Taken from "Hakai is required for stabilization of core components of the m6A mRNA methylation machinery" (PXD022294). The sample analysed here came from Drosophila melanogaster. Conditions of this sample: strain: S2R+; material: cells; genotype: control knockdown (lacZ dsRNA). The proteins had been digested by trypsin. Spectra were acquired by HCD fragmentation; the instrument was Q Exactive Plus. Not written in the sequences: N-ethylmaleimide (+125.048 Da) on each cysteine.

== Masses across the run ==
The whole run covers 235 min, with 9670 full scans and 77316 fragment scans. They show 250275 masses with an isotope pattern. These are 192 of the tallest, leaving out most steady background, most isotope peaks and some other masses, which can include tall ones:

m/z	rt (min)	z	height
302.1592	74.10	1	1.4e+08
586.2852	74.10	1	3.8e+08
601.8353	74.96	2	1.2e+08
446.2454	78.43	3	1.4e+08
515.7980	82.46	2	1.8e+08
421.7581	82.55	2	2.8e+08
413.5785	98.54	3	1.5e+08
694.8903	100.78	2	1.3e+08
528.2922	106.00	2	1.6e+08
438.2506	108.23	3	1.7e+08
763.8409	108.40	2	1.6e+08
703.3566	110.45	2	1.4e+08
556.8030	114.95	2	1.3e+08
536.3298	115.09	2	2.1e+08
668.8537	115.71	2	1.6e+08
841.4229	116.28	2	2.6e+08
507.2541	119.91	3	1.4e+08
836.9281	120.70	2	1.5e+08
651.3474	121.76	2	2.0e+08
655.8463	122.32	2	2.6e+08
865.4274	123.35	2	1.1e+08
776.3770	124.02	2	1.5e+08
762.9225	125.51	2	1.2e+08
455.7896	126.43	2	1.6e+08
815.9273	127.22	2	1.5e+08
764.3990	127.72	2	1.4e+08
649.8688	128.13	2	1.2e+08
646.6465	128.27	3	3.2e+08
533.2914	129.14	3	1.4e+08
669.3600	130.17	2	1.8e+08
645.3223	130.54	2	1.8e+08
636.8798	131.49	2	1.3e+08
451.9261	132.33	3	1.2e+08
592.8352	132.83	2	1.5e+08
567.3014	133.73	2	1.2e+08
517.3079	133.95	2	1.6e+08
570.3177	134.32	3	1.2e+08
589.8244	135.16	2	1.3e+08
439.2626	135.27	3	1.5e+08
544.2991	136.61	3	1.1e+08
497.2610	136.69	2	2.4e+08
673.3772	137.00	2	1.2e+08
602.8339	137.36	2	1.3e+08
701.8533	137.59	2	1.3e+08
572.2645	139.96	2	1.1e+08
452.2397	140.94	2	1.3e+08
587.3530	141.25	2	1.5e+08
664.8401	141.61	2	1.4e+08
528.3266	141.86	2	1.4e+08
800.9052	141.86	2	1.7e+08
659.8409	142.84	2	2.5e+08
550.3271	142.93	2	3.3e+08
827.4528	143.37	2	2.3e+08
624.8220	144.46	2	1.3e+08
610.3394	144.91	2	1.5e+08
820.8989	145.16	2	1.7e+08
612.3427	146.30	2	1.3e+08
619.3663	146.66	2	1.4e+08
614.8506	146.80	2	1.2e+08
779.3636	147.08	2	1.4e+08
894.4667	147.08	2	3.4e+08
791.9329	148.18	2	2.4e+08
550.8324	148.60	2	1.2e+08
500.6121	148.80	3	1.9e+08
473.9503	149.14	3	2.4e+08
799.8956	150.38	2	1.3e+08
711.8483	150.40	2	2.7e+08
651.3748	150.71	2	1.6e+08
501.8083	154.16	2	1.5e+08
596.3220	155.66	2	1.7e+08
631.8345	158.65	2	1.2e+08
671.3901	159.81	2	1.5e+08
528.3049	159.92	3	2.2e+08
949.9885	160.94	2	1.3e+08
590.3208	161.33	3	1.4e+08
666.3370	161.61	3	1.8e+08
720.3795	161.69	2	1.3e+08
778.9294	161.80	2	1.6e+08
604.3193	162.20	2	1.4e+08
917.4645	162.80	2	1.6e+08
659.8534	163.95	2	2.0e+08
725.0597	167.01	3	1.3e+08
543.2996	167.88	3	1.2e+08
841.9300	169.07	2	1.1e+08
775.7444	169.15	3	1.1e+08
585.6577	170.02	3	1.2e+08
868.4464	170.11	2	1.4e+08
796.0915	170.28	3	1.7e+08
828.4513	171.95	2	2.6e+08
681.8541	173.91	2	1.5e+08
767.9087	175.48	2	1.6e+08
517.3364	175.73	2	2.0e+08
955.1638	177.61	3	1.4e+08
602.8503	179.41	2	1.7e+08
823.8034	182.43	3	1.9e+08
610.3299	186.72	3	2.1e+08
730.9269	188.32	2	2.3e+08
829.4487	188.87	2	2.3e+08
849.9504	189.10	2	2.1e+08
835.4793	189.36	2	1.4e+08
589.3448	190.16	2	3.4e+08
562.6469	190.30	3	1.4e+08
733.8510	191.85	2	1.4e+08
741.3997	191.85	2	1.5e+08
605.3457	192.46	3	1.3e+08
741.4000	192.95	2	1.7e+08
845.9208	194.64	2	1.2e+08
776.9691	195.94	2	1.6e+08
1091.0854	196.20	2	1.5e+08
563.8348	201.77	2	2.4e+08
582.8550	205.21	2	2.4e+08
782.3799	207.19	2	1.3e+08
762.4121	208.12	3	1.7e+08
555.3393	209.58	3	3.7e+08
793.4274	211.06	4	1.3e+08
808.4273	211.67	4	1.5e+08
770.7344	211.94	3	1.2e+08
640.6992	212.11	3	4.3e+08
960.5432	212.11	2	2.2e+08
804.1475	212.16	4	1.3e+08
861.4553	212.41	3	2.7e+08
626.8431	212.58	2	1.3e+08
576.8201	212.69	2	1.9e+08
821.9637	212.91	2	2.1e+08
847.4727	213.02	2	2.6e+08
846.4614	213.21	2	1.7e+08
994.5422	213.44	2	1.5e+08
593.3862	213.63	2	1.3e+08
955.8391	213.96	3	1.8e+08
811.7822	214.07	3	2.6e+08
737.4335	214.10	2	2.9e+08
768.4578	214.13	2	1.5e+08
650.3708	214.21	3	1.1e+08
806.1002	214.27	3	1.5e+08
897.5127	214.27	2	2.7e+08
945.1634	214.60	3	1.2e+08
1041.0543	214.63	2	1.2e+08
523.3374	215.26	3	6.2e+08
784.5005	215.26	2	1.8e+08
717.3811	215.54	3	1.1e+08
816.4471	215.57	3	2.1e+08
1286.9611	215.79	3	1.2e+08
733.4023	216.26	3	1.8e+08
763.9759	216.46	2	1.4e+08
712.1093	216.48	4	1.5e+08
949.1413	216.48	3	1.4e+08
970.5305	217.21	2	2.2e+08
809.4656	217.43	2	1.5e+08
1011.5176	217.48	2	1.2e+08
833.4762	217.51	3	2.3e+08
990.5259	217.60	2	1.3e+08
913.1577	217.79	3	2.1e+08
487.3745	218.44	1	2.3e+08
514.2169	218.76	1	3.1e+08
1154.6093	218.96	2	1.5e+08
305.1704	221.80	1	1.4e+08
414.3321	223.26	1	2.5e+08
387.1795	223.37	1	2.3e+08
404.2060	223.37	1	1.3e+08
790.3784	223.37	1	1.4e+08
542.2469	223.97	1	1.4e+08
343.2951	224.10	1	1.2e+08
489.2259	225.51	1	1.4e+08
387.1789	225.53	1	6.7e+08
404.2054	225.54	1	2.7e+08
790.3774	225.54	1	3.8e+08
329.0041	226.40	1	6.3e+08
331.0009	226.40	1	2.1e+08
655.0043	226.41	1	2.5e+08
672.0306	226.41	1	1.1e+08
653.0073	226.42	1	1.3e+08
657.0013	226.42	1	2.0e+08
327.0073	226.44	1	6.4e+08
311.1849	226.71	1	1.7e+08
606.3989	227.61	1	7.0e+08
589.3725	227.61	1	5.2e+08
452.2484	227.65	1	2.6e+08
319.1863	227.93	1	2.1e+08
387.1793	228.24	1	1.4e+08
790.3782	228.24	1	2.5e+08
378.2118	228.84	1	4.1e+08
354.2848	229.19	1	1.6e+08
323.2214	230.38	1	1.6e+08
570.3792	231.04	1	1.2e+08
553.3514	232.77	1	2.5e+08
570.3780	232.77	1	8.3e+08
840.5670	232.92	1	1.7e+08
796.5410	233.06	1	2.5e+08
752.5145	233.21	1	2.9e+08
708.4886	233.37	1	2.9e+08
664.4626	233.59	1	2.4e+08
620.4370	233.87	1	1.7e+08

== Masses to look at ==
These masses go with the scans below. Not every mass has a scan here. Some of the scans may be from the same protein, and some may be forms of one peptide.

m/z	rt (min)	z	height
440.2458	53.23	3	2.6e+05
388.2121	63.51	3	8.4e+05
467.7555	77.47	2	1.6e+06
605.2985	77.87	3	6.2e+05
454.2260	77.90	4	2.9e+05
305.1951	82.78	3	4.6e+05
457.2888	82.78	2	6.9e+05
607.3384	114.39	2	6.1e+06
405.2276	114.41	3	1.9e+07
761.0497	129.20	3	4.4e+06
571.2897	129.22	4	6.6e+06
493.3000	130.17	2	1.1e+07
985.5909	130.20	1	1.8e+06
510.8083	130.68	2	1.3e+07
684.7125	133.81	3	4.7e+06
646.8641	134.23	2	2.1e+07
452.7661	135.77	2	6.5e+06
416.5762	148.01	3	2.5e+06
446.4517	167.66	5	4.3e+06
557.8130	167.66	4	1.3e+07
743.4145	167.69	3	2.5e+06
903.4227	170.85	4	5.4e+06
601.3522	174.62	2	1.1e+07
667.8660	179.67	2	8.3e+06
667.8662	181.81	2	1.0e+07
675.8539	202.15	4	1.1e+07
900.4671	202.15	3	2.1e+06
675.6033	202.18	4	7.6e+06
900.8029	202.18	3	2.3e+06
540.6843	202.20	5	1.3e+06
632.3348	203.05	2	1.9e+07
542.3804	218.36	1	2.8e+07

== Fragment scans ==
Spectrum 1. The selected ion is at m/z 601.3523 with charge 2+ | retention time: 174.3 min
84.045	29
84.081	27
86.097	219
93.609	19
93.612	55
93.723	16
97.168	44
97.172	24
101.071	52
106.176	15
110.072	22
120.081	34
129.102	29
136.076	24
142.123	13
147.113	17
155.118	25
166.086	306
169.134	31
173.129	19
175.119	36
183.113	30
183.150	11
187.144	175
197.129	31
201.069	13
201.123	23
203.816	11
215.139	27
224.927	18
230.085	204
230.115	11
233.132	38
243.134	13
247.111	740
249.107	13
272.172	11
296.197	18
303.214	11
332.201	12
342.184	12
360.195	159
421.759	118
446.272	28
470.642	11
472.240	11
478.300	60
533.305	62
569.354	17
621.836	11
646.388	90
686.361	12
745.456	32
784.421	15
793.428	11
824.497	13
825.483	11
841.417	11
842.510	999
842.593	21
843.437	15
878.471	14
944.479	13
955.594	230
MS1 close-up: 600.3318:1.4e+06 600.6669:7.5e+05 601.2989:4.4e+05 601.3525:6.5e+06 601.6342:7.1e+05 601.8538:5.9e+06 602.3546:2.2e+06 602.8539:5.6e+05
Best hit: VM(ox)IPVLSGLTR
Est. probability: 0.99
Could also be: none in contention
Marked peaks:
842.510	y8
247.111	b2
955.594	y9
86.097	immonium L/I
187.144	int. LT-CO
360.195	b3
421.759	y8 2+
646.388	y6
533.305	y5
478.300	y9 2+
175.119	y1
745.456	y7
197.129	int. PV
169.134	int. PV-CO
183.113	b2-CH4SO
446.272	y4
215.139	int. LT
201.123	int. LS
173.129	int. LS-CO
296.197	b3-CH4SO
569.354	precursor-CH4SO 2+
824.497	y8-H2O
342.184	b3-H2O
332.201	a3
825.483	y8-NH3

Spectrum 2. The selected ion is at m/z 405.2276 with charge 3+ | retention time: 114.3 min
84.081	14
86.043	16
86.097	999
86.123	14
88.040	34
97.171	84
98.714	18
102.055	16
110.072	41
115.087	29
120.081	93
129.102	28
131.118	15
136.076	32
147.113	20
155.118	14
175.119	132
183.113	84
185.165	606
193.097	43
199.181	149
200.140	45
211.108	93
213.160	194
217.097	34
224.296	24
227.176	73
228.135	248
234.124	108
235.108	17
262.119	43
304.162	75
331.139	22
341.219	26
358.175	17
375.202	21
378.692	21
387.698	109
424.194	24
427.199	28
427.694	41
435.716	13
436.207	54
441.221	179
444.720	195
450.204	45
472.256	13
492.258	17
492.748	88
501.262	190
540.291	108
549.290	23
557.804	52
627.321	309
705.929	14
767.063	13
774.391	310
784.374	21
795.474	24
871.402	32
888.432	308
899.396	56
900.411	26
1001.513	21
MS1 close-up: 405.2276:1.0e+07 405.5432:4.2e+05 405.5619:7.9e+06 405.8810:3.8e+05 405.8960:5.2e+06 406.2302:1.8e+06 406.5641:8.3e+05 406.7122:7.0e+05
Best hit: VLLNFSVHER
Est. probability: 0.99
Could also be: none in contention
Marked peaks:
86.097	immonium L/I
185.165	a2
774.391	y6
627.321	y5
888.432	y7
228.135	int. LN
444.720	y7 2+
213.160	b2
501.262	y8 2+
441.221	y3
199.181	int. LL-CO
175.119	y1
387.698	y6 2+
234.124	int. NF-CO
540.291	y4
120.081	immonium F
492.748	y8-NH3 2+
304.162	y2
227.176	int. LL
436.207	y7-NH3 2+
557.804	y9 2+
200.140	int. LN-CO
262.119	int. NF
110.072	immonium H
217.097	int. FS-H2O
871.402	y7-NH3
341.219	int. LLN
424.194	y3-NH3
549.290	y9-NH3 2+
1001.513	y8
375.202	int. LNF
378.692	y6-H2O 2+
235.108	int. FS
492.258	y8-H2O 2+
102.055	immonium E
435.716	y7-H2O 2+

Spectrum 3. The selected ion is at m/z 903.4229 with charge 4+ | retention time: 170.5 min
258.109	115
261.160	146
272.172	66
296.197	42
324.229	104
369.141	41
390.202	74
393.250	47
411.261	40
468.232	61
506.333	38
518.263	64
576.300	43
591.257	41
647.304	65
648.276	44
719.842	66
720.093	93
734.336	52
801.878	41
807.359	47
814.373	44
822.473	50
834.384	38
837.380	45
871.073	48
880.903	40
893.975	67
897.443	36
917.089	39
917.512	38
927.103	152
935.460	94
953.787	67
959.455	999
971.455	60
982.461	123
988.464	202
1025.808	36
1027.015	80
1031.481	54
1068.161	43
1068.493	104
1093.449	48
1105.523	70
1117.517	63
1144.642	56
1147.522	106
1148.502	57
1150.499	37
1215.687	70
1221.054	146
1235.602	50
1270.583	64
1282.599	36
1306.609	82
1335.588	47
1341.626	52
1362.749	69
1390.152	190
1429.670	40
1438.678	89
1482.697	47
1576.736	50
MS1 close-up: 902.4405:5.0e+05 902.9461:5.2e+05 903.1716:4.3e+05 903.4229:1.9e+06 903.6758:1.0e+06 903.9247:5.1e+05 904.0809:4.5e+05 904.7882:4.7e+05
Best hit: FIEQESPPAAVFSQDFGRPTEEPDWREDTTK with an M+1 precursor
Est. probability: 0.90
Could also be: none in contention
Marked peaks:
959.455	y25 3+
988.464	y26 3+
1390.152	y24 2+
927.103	y24 3+
1221.054	y20 2+
261.160	b2
982.461	y16 2+
258.109	int. EQ
935.460	y7
1438.678	y25 2+
390.202	b3
647.304	b5
1270.583	y21 2+
518.263	b4
468.232	y7 2+
1031.481	y27 3+
734.336	b6
1341.626	y23 2+
871.073	y22 3+
814.373	y20 3+
1429.670	y25-H2O 2+

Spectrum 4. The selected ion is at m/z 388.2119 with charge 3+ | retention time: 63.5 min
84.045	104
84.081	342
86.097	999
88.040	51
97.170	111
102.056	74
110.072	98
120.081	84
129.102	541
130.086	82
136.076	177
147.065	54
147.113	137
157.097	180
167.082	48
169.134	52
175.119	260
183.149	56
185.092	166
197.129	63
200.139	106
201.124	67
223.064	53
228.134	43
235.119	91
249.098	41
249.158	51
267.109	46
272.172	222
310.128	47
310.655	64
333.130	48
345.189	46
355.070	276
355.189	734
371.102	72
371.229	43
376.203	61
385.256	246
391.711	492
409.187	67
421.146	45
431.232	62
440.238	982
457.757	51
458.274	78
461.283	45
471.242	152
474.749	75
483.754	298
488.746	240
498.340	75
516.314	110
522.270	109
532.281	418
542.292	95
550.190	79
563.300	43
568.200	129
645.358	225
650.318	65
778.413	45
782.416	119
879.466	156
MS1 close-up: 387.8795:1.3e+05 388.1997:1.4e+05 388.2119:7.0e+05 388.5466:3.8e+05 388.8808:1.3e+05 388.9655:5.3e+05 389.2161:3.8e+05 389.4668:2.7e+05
Best hit: VPSPHEELVR
Est. probability: 0.99
Could also be: none in contention
Marked peaks:
86.097	immonium L/I
440.238	y7 2+
355.189	y9 3+
391.711	y6 2+
532.281	y9 2+
483.754	y8 2+
175.119	y1
645.358	y5
157.097	int. PS-CO
185.092	int. PS
879.466	y7
471.242	int. EELV
782.416	y6
516.314	y4
84.045	immonium E-H2O
110.072	immonium H
235.119	int. PH
474.749	y8-H2O 2+
102.056	immonium E
197.129	b2
431.232	y7-H2O 2+
169.134	a2
167.082	int. PS-H2O
267.109	int. HE
249.098	int. HE-H2O

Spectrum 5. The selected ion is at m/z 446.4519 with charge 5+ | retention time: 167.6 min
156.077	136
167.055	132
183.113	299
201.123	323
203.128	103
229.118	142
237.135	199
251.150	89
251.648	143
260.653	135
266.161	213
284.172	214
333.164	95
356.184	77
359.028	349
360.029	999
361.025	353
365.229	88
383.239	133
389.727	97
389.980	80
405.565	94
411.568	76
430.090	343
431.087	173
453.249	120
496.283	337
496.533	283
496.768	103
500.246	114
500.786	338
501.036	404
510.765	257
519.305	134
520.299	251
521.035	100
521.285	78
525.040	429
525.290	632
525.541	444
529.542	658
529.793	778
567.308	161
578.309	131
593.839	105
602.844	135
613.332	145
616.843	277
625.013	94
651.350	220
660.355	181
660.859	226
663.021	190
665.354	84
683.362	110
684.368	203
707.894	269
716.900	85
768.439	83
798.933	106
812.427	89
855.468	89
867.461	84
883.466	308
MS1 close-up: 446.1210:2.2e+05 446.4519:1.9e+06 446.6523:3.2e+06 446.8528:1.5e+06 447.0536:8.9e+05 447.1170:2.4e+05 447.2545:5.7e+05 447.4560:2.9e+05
Best hit: LDLRDLAQAHLVSLYHVHK
Est. probability: 0.98
Could also be: none in contention
Marked peaks:
201.123	a2
616.843	y10 2+
707.894	b13-H2O 2+
520.299	y4
284.172	y2
266.161	y2-H2O
567.308	b10 2+
613.332	b5
229.118	b2
260.653	y4 2+
383.239	y3
683.362	y5
365.229	y3-H2O
716.900	b13 2+
411.568	y10 3+

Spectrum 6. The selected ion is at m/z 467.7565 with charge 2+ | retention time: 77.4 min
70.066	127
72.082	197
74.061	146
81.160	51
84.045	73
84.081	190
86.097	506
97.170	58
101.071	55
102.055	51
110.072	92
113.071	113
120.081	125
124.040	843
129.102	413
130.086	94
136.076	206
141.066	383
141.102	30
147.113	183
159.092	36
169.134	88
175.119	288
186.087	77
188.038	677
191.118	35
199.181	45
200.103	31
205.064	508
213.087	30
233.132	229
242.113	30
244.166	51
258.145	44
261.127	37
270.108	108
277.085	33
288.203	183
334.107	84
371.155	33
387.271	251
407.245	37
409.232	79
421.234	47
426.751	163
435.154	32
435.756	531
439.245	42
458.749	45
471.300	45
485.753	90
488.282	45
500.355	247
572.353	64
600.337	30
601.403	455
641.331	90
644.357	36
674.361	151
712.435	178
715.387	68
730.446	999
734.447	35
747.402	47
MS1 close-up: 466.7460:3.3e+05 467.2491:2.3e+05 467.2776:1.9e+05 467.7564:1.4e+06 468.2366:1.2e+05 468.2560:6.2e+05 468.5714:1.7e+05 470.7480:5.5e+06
Best hit: GM(ox)ETLVIR
Est. probability: 0.99
Could also be: none in contention
Marked peaks:
730.446	y6
435.756	precursor-CH4SO 2+
205.064	b2
86.097	immonium L/I
601.403	y5
141.066	b2-CH4SO
175.119	y1
387.271	y3
500.355	y4
72.082	immonium V
288.203	y2
712.435	y6-H2O
74.061	immonium T
270.108	b3-CH4SO
334.107	b3
84.045	immonium E-H2O
102.055	immonium E
458.749	precursor-H2O 2+
439.245	y7 2+
407.245	y7-CH4SO 2+
371.155	b4-CH4SO
435.154	b4

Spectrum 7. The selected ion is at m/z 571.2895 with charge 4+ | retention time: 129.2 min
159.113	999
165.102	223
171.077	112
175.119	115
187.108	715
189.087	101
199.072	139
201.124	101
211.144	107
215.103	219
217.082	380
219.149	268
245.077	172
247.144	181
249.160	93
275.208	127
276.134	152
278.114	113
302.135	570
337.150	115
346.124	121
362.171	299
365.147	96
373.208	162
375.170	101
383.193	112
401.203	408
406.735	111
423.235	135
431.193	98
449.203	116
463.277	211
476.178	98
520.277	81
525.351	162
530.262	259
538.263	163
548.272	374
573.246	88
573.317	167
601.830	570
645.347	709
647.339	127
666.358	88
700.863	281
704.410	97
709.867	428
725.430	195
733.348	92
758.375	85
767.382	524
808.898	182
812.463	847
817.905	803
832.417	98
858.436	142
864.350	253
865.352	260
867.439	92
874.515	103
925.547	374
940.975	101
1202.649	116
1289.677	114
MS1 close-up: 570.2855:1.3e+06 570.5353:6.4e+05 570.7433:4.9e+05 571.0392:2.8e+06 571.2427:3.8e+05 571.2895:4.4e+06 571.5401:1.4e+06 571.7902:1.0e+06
Best hit: SVDVFVTDESGGYISAEHIKK with an M+1 precursor
Est. probability: 0.99
Could also be: none in contention
Marked peaks:
159.113	a2
812.463	y7
817.905	y15 2+
187.108	b2
645.347	y12 2+
302.135	b3
601.830	y11 2+
767.382	y14 2+
709.867	y13 2+
401.203	b4
217.082	int. TD
548.272	b5
925.547	y8
362.171	int. DVF
700.863	y13-H2O 2+
219.149	int. VF-CO
530.262	b5-H2O
215.103	int. VD
463.277	y8 2+
725.430	y6
808.898	y15-H2O 2+
247.144	int. VF
245.077	int. DE
573.317	y10 2+
373.208	a4
525.351	y4
858.436	y16-H2O 2+
199.072	int. TD-H2O
275.208	y2
647.339	b6
346.124	int. TDE
1202.649	y11
1289.677	y12
278.114	int. GGY
383.193	b4-H2O
406.735	y7 2+
201.124	int. VT
940.975	y17 2+
189.087	int. TD-CO
365.147	int. SGGY
867.439	y16 2+
758.375	y14-H2O 2+
520.277	a5

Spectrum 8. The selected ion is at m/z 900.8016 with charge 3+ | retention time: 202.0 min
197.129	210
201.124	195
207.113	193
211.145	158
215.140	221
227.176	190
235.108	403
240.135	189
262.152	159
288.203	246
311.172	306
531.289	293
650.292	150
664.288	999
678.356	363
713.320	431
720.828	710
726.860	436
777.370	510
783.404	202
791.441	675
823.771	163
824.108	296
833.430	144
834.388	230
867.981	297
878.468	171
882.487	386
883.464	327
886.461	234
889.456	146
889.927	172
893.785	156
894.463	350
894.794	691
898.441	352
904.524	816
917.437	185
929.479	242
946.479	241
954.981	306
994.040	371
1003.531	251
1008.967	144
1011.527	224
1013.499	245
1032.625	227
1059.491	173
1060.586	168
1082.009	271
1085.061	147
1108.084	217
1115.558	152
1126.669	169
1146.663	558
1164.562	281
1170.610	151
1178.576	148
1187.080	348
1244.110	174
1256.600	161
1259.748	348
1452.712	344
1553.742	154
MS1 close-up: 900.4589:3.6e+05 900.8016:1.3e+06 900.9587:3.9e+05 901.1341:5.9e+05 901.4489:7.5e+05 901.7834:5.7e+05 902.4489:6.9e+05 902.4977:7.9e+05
Best hit: TENRPDHAYNELLNKLIFGIGER with an M+1 precursor
Est. probability: 0.90
Could also be: none in contention
Marked peaks:
664.288	b11 2+
904.524	y8
720.828	b12 2+
894.794	precursor-NH3 3+
791.441	y7
1146.663	y10
777.370	b13 2+
713.320	b6
235.108	int. AY
994.040	y17 2+
678.356	y6
898.441	b15 2+
894.463	precursor-H2O 3+
1259.748	y11
954.981	b16 2+
824.108	y21 3+ 13C
531.289	y5
834.388	b14 2+
1032.625	y9
1011.527	b17 2+
207.113	int. AY-CO
227.176	int. LL
889.927	b15-NH3 2+
823.771	y21 3+
1553.742	b13
1085.061	b18 2+

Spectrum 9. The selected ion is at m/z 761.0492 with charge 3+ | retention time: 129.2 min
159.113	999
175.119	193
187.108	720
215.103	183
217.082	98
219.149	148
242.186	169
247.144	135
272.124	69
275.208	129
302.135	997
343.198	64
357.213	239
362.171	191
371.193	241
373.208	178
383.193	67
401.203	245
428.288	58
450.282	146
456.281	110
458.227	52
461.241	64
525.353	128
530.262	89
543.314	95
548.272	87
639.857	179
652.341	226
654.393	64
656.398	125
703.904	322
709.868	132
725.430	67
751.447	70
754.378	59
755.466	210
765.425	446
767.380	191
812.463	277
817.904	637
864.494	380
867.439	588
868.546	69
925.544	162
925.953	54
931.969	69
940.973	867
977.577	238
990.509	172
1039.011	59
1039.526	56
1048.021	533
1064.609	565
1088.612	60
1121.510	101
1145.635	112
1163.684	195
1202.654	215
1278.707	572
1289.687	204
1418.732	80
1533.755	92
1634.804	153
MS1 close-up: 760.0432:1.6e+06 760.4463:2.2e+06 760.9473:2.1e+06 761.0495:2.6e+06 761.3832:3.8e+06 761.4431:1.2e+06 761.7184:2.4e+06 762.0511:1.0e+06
Best hit: SVDVFVTDESGGYISAEHIKK
Est. probability: 0.99
Could also be: none in contention
Marked peaks:
159.113	a2
302.135	b3
940.973	y17 2+
187.108	b2
817.904	y15 2+
867.439	y16 2+
1048.021	y19 2+
812.463	y7
401.203	b4
1202.654	y11
1289.687	y12
362.171	int. DVF
767.380	y14 2+
215.103	int. VD
373.208	a4
990.509	y18 2+
242.186	int. IK
925.544	y8
1634.804	y15
219.149	int. VF-CO
247.144	int. VF
709.868	y13 2+
275.208	y2
525.353	y4
1145.635	y10
217.082	int. TD
1533.755	y14
530.262	b5-H2O
548.272	b5
1418.732	y13
931.969	y17-H2O 2+
383.193	b4-H2O
725.430	y6
461.241	int. VDVF
654.393	y5
1088.612	y9
1039.011	y19-H2O 2+

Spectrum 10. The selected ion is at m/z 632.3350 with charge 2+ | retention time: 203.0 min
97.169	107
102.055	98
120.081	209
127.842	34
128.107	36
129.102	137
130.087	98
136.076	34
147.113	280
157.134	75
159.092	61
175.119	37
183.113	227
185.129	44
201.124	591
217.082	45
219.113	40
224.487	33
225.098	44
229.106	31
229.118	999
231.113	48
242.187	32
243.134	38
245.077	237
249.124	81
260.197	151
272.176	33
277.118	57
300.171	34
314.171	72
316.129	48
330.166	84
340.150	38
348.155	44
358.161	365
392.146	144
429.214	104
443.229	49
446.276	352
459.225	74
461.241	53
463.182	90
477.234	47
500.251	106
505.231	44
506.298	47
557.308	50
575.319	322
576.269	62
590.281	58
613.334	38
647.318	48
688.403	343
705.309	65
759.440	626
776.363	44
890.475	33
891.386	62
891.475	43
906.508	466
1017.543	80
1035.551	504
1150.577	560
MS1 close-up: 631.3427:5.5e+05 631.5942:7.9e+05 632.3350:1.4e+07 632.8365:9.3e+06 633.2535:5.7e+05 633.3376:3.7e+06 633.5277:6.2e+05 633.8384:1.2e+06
Best hit: IDEFALEWLK
Est. probability: 0.99
Could also be: none in contention
Marked peaks:
229.118	b2
759.440	y6
201.124	a2
1150.577	y9
1035.551	y8
906.508	y7
358.161	b3
446.276	y3
688.403	y5
575.319	y4
147.113	y1
245.077	int. DE
120.081	immonium F
260.197	y2
392.146	int. DEF
129.102	y1-H2O
500.251	int. ALEW
429.214	int. LEW
102.055	immonium E
130.087	y1-NH3
463.182	int. DEFA
330.166	a3
249.124	int. EF-CO
1017.543	y8-H2O
157.134	int. AL-CO
314.171	int. ALE
576.269	b5
159.092	immonium W
277.118	int. EF
461.241	int. EFAL
557.308	y4-H2O
316.129	int. EW
477.234	a4
217.082	int. DE-CO
185.129	int. AL
505.231	b4
348.155	int. EFA
219.113	int. FA
243.134	int. LE
340.150	b3-H2O
300.171	int. WL
272.176	int. WL-CO
242.187	y2-H2O

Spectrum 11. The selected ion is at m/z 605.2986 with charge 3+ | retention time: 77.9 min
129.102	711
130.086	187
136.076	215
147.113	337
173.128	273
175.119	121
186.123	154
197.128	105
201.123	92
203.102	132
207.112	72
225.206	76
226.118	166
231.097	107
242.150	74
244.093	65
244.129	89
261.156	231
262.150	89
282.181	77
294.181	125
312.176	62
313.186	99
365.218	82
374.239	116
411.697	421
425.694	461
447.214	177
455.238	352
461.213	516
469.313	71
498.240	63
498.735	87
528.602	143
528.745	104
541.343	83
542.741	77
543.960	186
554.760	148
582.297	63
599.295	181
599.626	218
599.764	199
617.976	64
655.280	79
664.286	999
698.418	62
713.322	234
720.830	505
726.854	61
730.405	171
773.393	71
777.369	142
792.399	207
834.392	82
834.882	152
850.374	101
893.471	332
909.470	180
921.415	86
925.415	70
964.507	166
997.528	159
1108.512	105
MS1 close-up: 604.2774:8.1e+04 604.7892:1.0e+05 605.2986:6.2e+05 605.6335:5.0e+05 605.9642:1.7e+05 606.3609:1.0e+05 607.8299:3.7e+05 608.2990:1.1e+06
Best hit: TENRPDHAYNELLNK
Est. probability: 0.99
Could also be: none in contention
Marked peaks:
664.286	b11 2+
129.102	y1-H2O
461.213	b8 2+
720.830	b12 2+
425.694	b7 2+
147.113	y1
893.471	y7
713.322	b6
261.156	y2
599.626	precursor-NH3 3+
136.076	immonium Y
792.399	y13 2+
599.764	b10 2+
130.086	y1-NH3
599.295	precursor-H2O 3+
730.405	y6
964.507	y8
528.602	y13 3+
777.369	b13 2+
203.102	a2
374.239	y3
231.097	b2
850.374	b7
244.129	y2-NH3
921.415	b8
834.392	b14 2+
655.280	b11-H2O 2+
542.741	b9 2+
469.313	y4-H2O
244.093	int. EN

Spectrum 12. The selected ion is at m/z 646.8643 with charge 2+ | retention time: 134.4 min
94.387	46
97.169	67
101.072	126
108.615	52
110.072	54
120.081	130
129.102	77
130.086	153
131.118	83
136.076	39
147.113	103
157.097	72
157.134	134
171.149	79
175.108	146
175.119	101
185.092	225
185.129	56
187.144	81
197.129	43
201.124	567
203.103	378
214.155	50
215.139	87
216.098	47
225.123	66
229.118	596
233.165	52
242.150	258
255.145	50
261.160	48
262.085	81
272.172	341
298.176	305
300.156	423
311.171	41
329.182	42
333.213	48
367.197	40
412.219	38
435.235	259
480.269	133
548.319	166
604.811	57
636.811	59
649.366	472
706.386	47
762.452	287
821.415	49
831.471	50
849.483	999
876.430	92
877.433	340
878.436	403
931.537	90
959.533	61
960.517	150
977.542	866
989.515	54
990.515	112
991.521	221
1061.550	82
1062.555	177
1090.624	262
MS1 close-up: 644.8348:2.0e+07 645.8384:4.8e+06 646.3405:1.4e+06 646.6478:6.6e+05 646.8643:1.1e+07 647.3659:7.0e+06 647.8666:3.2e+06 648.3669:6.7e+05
Best hit: TTIQSLTLYPR
Est. probability: 0.99
Could also be: none in contention
Marked peaks:
849.483	y7
977.542	y8
201.124	int. SL
649.366	y5
203.103	b2
272.172	y2
298.176	b3-H2O
762.452	y6
1090.624	y9
435.235	y3
242.150	int. IQ
185.092	b2-H2O
548.319	y4
960.517	y8-NH3
175.108	a2
480.269	y8-H2O 2+
101.072	immonium Q
175.119	y1
215.139	int. TI
187.144	int. TI-CO
959.533	y8-H2O
214.155	int. IQ-CO
255.145	y2-NH3
831.471	y7-H2O
216.098	int. QS
197.129	int. TI-H2O
329.182	int. IQS
311.171	int. IQS-H2O
136.076	immonium Y

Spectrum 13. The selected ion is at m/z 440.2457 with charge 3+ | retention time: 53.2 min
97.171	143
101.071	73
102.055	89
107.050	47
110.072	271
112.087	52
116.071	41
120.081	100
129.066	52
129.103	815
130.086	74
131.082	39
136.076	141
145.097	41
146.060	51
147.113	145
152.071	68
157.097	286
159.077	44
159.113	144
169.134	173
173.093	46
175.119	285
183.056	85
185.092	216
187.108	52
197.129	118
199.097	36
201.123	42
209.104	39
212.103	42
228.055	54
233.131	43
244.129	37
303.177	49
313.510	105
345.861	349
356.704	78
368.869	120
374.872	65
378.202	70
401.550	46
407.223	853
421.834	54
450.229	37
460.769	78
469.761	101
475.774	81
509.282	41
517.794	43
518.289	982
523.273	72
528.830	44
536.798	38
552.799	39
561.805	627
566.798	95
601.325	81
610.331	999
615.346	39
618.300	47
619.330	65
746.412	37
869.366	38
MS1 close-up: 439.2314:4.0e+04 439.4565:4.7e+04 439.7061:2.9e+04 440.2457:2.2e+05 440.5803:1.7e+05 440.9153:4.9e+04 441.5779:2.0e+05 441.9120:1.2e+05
Against scan 4, the neutral mass is about 156.10 Da heavier. The peaks in common include scan 4's b2 and y1. Shifted by that mass, divided by the ion's charge: that scan's y6 2+ to 469.761 (y7 2+ here), y7 2+ to 518.289 (y8 2+ here), y8 2+ to 561.805 (y9 2+ here), y9 2+ to 610.331 (y10 2+ here), y9 3+ to 407.223 (y10 3+ here).
Best hit: VPSPHEELVRR
Est. probability: 0.90
Could also be: none in contention
Marked peaks:
610.331	y10 2+
518.289	y8 2+
407.223	y10 3+
561.805	y9 2+
345.861	y8 3+
175.119	y1
110.072	immonium H
169.134	a2
197.129	b2
469.761	y7 2+
102.055	immonium E
601.325	y10-H2O 2+
374.872	y9 3+
112.087	immonium R-NH3
509.282	y8-H2O 2+
552.799	y9-H2O 2+

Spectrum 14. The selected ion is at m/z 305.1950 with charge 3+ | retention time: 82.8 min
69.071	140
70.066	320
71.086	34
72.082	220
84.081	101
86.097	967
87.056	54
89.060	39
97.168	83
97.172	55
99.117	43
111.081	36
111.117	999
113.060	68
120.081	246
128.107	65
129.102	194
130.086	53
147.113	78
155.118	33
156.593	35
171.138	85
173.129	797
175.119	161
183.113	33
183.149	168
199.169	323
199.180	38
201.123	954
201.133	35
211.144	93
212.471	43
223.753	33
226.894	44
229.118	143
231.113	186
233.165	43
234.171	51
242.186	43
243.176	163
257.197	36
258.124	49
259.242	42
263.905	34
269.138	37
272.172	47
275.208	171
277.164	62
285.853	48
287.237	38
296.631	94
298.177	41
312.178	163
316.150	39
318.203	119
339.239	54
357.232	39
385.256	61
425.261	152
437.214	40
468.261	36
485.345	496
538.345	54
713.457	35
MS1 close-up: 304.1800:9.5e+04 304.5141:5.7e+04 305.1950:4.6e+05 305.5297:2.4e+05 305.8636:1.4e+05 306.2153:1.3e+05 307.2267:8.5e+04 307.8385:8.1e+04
Best hit: SLDIPIKK
Est. probability: 0.99
Could also be: none in contention
Marked peaks:
86.097	immonium L/I
201.123	b2
173.129	a2
485.345	y4
70.066	immonium P
129.102	y1-H2O
275.208	y2
183.149	int. IP-CO
243.176	y4 2+
229.118	int. LD
84.081	immonium K-NH3
211.144	int. IP
147.113	y1
339.239	int. PIK
130.086	y1-NH3
242.186	int. IK
316.150	b3
357.232	y6 2+
257.197	y2-H2O
713.457	y6
183.113	b2-H2O

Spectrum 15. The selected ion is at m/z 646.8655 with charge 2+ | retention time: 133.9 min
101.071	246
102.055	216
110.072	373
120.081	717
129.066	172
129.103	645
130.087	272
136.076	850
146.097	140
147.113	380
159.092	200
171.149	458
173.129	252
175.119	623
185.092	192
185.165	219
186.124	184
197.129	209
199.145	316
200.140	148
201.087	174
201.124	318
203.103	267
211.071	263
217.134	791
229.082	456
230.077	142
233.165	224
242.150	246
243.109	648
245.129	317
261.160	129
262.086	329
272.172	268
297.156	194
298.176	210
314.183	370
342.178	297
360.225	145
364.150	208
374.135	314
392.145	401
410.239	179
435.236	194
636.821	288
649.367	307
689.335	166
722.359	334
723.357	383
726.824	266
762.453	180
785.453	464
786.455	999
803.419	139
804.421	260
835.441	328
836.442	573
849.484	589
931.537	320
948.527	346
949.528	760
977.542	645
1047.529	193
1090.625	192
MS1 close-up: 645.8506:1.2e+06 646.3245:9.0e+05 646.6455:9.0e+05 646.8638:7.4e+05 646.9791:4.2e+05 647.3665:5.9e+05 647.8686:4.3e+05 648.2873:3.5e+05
The same precursor as scan 12 and at about the same time. Shared peaks include scan 12's y1, y2, y3, y5, y6, y7, y8 and y9.
Best hit: TTIQSLTLYPR
Est. probability: 0.99
Could also be: none in contention
Marked peaks:
136.076	immonium Y
977.542	y8
175.119	y1
849.484	y7
649.367	y5
272.172	y2
203.103	b2
101.071	immonium Q
298.176	b3-H2O
435.236	y3
185.092	b2-H2O
1090.625	y9
762.453	y6

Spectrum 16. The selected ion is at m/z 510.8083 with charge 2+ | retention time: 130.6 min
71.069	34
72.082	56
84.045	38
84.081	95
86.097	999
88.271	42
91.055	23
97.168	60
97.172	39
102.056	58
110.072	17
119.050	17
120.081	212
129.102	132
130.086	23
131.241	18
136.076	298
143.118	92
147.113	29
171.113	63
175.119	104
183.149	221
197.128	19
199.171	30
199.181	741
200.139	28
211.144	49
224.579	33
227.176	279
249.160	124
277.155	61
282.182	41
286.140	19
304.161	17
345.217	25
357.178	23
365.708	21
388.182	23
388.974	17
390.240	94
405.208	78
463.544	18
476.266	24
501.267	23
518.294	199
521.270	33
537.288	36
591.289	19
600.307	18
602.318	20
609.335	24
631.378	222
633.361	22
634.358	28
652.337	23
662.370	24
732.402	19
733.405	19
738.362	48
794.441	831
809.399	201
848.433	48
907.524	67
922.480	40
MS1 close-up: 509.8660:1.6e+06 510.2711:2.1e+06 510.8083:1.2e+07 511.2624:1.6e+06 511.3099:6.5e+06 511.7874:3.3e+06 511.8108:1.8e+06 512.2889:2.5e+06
Best hit: IIYILTER
Est. probability: 0.99
Could also be: none in contention
Marked peaks:
86.097	immonium L/I
794.441	y6
199.181	a2
136.076	immonium Y
227.176	b2
631.378	y5
518.294	y4
249.160	int. IY-CO
175.119	y1
390.240	b3
405.208	y3
907.524	y7
277.155	int. IY
102.056	immonium E
84.045	immonium E-H2O
501.267	y4-NH3
388.182	y3-NH3
304.161	y2

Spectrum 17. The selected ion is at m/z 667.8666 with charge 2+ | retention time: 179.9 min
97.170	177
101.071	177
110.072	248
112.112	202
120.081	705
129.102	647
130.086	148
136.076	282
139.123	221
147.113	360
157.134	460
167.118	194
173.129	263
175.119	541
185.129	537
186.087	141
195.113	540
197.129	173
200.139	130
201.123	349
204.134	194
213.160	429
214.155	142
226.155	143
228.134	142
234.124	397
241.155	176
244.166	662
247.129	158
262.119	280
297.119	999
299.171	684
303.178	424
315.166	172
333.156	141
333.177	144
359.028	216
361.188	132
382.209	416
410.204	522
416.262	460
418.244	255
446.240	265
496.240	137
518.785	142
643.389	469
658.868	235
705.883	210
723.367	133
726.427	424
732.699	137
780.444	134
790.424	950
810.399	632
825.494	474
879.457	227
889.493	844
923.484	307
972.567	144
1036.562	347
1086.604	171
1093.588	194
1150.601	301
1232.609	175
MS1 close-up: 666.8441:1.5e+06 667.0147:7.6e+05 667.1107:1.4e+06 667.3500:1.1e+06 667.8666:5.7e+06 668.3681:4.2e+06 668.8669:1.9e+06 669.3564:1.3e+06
Best hit: LANFVM(ox)NLLQR
Est. probability: 0.99
Could also be: none in contention
Marked peaks:
790.424	y6
889.493	y7
120.081	immonium F
299.171	b3
175.119	y1
185.129	b2
825.494	y7-CH4SO
643.389	y5
416.262	y3
157.134	a2
303.178	y2
726.427	y6-CH4SO
1036.562	y8
1150.601	y9
446.240	b4
418.244	a4
167.118	b2-H2O
101.071	immonium Q
1086.604	y9-CH4SO
972.567	y8-CH4SO
518.785	y8 2+
333.156	int. ANF
361.188	int. NFV

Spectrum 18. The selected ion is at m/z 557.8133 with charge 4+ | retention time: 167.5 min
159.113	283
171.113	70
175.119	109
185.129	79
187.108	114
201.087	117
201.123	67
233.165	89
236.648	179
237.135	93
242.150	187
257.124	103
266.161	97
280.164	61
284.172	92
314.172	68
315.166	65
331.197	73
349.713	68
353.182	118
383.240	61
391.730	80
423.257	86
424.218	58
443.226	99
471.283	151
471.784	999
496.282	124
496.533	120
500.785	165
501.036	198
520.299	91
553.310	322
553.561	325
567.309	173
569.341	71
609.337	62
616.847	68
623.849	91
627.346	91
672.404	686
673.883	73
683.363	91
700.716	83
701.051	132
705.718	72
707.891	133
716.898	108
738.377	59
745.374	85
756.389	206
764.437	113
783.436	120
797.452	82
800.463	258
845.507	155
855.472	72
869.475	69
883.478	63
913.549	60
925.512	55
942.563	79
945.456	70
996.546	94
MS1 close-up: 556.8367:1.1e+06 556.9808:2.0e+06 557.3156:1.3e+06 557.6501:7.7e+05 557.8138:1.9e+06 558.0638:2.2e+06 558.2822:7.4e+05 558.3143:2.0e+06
The same neutral mass as scan 5, at another charge and at about the same time. Shared peaks include scan 5's b10 2+, b13 2+, y2, y3, y4, y5 and y10 2+.
Best hit: LDLRDLAQAHLVSLYHVHK
Est. probability: 0.99
Could also be: none in contention
Marked peaks:
553.561	precursor-NH3 4+
553.310	precursor-H2O 4+
501.036	y17 4+ 13C
567.309	b10 2+
500.785	y17 4+
707.891	b13-H2O 2+
764.437	b14-H2O 2+
716.898	b13 2+
266.161	y2-H2O
996.546	b9
284.172	y2
623.849	b11 2+
683.363	y5
520.299	y4
797.452	b7
705.718	y18 3+
616.847	y10 2+
201.123	a2
883.478	y7
383.240	y3
925.512	b8
Likely also present: SVQQLAELQLSPSLR (3+, m/z 556.98): y1 175.119, b2 187.108, b3 315.166, b4 443.226, b6 627.346, y6 672.404, b7 756.389, y7 800.463, b8 869.475, y8 913.549

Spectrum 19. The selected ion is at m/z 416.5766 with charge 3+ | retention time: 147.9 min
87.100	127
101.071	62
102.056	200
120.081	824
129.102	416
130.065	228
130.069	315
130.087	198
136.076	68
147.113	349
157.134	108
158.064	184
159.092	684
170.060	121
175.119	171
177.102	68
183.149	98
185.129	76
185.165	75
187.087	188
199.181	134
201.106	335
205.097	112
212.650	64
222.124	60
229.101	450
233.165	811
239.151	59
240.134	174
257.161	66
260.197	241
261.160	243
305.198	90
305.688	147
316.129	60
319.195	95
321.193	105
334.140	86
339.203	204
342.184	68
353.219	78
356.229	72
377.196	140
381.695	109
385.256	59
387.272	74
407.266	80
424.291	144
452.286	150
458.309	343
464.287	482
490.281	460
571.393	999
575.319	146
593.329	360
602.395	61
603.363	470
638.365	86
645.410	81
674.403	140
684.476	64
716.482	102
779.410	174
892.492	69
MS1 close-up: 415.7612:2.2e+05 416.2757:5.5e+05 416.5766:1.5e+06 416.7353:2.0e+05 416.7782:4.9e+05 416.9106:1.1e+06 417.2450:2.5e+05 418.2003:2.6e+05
Best hit: QKVIWEGFLK
Est. probability: 0.99
Could also be: none in contention
Marked peaks:
120.081	b2-H2O 2+
159.092	immonium W
464.287	y4
129.102	y1-H2O
593.329	y5
147.113	y1
260.197	y2
339.203	b3-NH3
102.056	immonium E
130.087	y1-NH3
240.134	b2-NH3
779.410	y6
452.286	b4-NH3
575.319	y5-H2O
381.695	y6-NH3 2+
319.195	b5-H2O 2+
638.365	b5-NH3
334.140	int. EGF
407.266	y3
356.229	b3
892.492	y7
257.161	b2
101.071	a1
316.129	int. EGF-H2O
239.151	b2-H2O
Likely also present: FIIAIVR (2+, m/z 416.28): y1 175.119, b2 261.160, y3 387.272, y4 458.309, y5 571.393, y6 684.476

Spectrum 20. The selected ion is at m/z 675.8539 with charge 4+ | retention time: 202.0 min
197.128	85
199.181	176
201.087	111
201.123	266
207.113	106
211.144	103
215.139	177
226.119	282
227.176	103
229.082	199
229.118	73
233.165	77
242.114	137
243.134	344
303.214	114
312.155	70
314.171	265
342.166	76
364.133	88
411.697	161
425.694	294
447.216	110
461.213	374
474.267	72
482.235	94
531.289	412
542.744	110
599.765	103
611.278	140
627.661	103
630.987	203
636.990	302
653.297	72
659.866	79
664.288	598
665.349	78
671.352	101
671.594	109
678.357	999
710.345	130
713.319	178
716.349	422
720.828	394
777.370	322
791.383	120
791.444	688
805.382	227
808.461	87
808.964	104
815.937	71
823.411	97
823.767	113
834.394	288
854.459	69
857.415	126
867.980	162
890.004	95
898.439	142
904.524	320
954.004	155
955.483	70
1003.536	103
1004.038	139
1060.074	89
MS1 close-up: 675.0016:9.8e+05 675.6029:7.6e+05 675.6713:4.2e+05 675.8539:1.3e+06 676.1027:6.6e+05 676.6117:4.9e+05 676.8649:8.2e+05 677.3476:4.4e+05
Best hit: TENRPDHAYNELLNKLIFGIGER with an M+1 precursor
Est. probability: 0.99
Could also be: none in contention
Marked peaks:
678.357	y6
791.444	y7
664.288	b11 2+
531.289	y5
720.828	b12 2+
461.213	b8 2+
243.134	int. EL
777.370	b13 2+
904.524	y8
636.990	b16 3+
425.694	b7 2+
834.394	b14 2+
713.319	b6
215.139	int. EL-CO
199.181	int. LL-CO
898.439	b15 2+
823.767	y21 3+
542.744	b9 2+
808.964	y14 2+ 13C
599.765	b10 2+
227.176	int. LL
671.352	precursor-NH3 4+
808.461	y14 2+
474.267	y4

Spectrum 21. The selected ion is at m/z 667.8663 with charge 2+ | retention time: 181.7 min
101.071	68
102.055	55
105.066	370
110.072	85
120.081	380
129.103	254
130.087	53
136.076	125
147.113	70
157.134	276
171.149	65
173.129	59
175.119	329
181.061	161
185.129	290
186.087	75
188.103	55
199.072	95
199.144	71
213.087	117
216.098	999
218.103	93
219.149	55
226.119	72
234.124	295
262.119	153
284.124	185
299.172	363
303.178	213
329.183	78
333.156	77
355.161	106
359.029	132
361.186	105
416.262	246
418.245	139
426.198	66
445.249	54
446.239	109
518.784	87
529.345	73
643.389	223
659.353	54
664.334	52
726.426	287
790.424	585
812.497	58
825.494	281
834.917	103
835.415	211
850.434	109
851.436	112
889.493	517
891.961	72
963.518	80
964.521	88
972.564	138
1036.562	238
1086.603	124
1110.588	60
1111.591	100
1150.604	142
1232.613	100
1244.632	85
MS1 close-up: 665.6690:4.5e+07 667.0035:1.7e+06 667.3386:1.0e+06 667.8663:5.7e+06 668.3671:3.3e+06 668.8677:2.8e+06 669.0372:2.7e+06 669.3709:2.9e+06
Same precursor as scan 17, but 2 min later. The peaks in common include that scan's y2, y3, y5, y6, y7, y8, y8 2+ and y9.
Best hit: LANFVM(ox)NLLQR
Est. probability: 0.99
Could also be: none in contention
Marked peaks:
790.424	y6
889.493	y7
120.081	immonium F
299.172	b3
175.119	y1
185.129	b2
726.426	y6-CH4SO
825.494	y7-CH4SO
157.134	a2
416.262	y3
1036.562	y8
643.389	y5
303.178	y2
1150.604	y9
418.245	a4
972.564	y8-CH4SO
1086.603	y9-CH4SO
446.239	b4
361.186	int. NFV
518.784	y8 2+
333.156	int. ANF
529.345	y4
101.071	immonium Q
659.353	precursor-NH3 2+
445.249	y7 2+

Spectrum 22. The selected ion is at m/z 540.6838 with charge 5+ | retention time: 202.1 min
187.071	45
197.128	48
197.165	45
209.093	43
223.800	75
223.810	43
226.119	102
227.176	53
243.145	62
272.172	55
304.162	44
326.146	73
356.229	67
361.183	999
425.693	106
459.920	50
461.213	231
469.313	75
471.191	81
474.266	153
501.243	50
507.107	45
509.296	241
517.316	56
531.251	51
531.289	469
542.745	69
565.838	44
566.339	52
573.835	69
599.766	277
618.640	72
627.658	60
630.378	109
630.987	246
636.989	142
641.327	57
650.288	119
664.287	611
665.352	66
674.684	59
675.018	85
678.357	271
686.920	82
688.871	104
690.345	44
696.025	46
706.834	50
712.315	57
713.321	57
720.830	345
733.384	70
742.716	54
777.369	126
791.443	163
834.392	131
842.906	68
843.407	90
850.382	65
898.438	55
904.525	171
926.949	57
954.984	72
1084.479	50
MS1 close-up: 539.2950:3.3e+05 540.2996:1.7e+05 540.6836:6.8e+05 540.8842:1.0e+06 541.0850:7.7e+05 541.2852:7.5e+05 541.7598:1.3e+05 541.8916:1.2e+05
Against scan 11, the neutral mass is about 885.51 Da heavier. Recurring here: scan 11's b7 2+, b8 2+, b9 2+, b10 2+, b11 2+, b12 2+, b13 2+ and b14 2+.
Best hit: TENRPDHAYNELLNKLIFGIGER
Est. probability: 0.99
Could also be: none in contention
Marked peaks:
361.183	y3
664.287	b11 2+
531.289	y5
720.830	b12 2+
599.766	b10 2+
678.357	y6
461.213	b8 2+
904.525	y8
791.443	y7
474.266	y4
636.989	b16 3+
834.392	b14 2+
777.369	b13 2+
630.378	y11 2+
425.693	b7 2+
675.018	b17 3+ 13C
686.920	y12 2+
469.313	int. LLNK
954.984	b16 2+
542.745	b9 2+
573.835	y10 2+
356.229	int. LNK
850.382	b7
243.145	int. NK
674.684	b17 3+
713.321	b6
712.315	b12-NH3 2+
898.438	b15 2+
742.716	b19 3+
227.176	int. LL
1084.479	b9
501.243	b4
187.071	int. GE
304.162	y2

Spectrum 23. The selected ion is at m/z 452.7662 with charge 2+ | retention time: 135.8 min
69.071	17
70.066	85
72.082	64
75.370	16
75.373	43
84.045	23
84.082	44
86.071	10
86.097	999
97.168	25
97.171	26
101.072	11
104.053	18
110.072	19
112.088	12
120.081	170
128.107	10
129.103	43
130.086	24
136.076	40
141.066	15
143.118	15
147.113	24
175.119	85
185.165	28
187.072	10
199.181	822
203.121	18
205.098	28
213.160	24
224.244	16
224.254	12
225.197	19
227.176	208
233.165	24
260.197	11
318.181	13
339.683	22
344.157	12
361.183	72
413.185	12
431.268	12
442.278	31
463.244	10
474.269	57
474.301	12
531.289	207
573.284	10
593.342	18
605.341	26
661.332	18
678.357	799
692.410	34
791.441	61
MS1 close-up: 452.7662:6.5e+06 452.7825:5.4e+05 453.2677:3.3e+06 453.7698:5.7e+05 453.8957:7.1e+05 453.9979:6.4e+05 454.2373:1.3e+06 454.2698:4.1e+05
Against scan 22, this peptide measures about 1794.86 Da lighter. Shared peaks include scan 22's y3, y4, y5, y6 and y7.
Best hit: LIFGIGER
Est. probability: 0.99
Could also be: none in contention
Marked peaks:
86.097	immonium L/I
199.181	a2
678.357	y6
227.176	b2
531.289	y5
120.081	immonium F
175.119	y1
361.183	y3
791.441	y7
474.269	y4
205.098	int. FG
84.045	immonium E-H2O
339.683	y6 2+
661.332	y6-NH3
318.181	int. IFG
112.088	immonium R-NH3
344.157	y3-NH3
431.268	b4
187.072	int. GE

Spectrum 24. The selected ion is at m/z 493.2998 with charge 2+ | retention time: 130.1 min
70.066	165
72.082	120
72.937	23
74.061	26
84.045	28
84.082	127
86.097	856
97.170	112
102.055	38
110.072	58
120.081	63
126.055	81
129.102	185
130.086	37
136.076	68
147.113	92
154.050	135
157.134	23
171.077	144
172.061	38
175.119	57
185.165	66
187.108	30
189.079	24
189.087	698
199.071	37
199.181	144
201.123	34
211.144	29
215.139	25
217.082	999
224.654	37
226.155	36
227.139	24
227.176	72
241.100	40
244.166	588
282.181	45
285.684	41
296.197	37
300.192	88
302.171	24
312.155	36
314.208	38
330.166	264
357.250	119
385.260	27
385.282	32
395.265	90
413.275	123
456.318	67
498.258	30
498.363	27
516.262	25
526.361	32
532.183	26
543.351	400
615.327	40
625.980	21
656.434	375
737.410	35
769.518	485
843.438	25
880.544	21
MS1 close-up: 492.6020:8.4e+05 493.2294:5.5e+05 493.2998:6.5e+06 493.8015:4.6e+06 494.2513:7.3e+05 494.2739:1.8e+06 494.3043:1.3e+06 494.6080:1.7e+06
Best hit: SELISVLPK
Est. probability: 0.99
Could also be: none in contention
Marked peaks:
217.082	b2
86.097	immonium L/I
189.087	a2
244.166	y2
769.518	y7
543.351	y5
656.434	y6
330.166	b3
129.102	y1-H2O
70.066	immonium P
199.181	int. LI-CO
84.082	immonium K-NH3
413.275	int. LISV
72.082	immonium V
357.250	y3
147.113	y1
300.192	int. ISV
227.176	int. LI
456.318	y4
282.181	int. ISV-H2O
314.208	int. LIS
102.055	immonium E
296.197	int. LIS-H2O
130.086	y1-NH3
199.071	b2-H2O
226.155	y2-H2O
312.155	b3-H2O
201.123	int. IS
187.108	int. SV
211.144	int. LP
84.045	immonium E-H2O
385.260	y7 2+
302.171	a3
227.139	y2-NH3
880.544	y8-H2O

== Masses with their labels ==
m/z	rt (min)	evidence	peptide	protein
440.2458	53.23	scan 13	VPSPHEELVRR	Sym
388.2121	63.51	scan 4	VPSPHEELVR	Sym
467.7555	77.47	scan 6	GM(ox)ETLVIR	Sym
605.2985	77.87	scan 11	TENRPDHAYNELLNK	Sym
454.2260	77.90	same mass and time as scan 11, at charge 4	TENRPDHAYNELLNK	Sym
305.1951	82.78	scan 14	SLDIPIKK	Sym
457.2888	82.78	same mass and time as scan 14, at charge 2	SLDIPIKK	Sym
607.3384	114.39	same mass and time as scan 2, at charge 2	VLLNFSVHER	Sym
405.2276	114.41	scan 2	VLLNFSVHER	Sym
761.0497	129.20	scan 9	SVDVFVTDESGGYISAEHIKK	Sym
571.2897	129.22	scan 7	SVDVFVTDESGGYISAEHIKK with an M+1 precursor	Sym
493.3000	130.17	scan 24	SELISVLPK	Sym
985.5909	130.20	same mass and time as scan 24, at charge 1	SELISVLPK	Sym
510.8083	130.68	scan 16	IIYILTER	Sym
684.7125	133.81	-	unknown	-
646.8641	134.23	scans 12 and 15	TTIQSLTLYPR	Sym
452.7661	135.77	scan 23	LIFGIGER	Sym
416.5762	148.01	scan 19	QKVIWEGFLK	Sym
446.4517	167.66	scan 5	LDLRDLAQAHLVSLYHVHK	Sym
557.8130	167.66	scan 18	LDLRDLAQAHLVSLYHVHK	Sym
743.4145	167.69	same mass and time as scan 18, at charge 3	LDLRDLAQAHLVSLYHVHK	Sym
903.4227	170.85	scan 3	FIEQESPPAAVFSQDFGRPTEEPDWREDTTK with an M+1 precursor	Sym
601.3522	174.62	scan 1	VM(ox)IPVLSGLTR	Sym
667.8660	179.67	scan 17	LANFVM(ox)NLLQR	Sym
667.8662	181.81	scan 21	LANFVM(ox)NLLQR	Sym
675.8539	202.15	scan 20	TENRPDHAYNELLNKLIFGIGER with an M+1 precursor	Sym
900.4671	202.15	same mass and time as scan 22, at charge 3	TENRPDHAYNELLNKLIFGIGER	Sym
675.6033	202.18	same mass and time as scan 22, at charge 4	TENRPDHAYNELLNKLIFGIGER	Sym
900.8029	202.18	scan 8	TENRPDHAYNELLNKLIFGIGER with an M+1 precursor	Sym
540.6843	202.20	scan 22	TENRPDHAYNELLNKLIFGIGER	Sym
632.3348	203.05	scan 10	IDEFALEWLK	Sym
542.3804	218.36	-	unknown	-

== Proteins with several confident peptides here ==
- Scans 1, 2, 3, 4, 5, 6, 7, 8, 9, 10, 11, 12, 13, 14, 15, 16, 17, 18, 19, 20, 21, 22, 23 and 24: 18 peptides of Symplekin (Sym, Q8MSU4). These scans cover residues 628-650, 712-740, 746-786, 825-832, 850-876, 890-909, 1000-1021, 1030-1039 and 1103-1123 of its 1165 residues.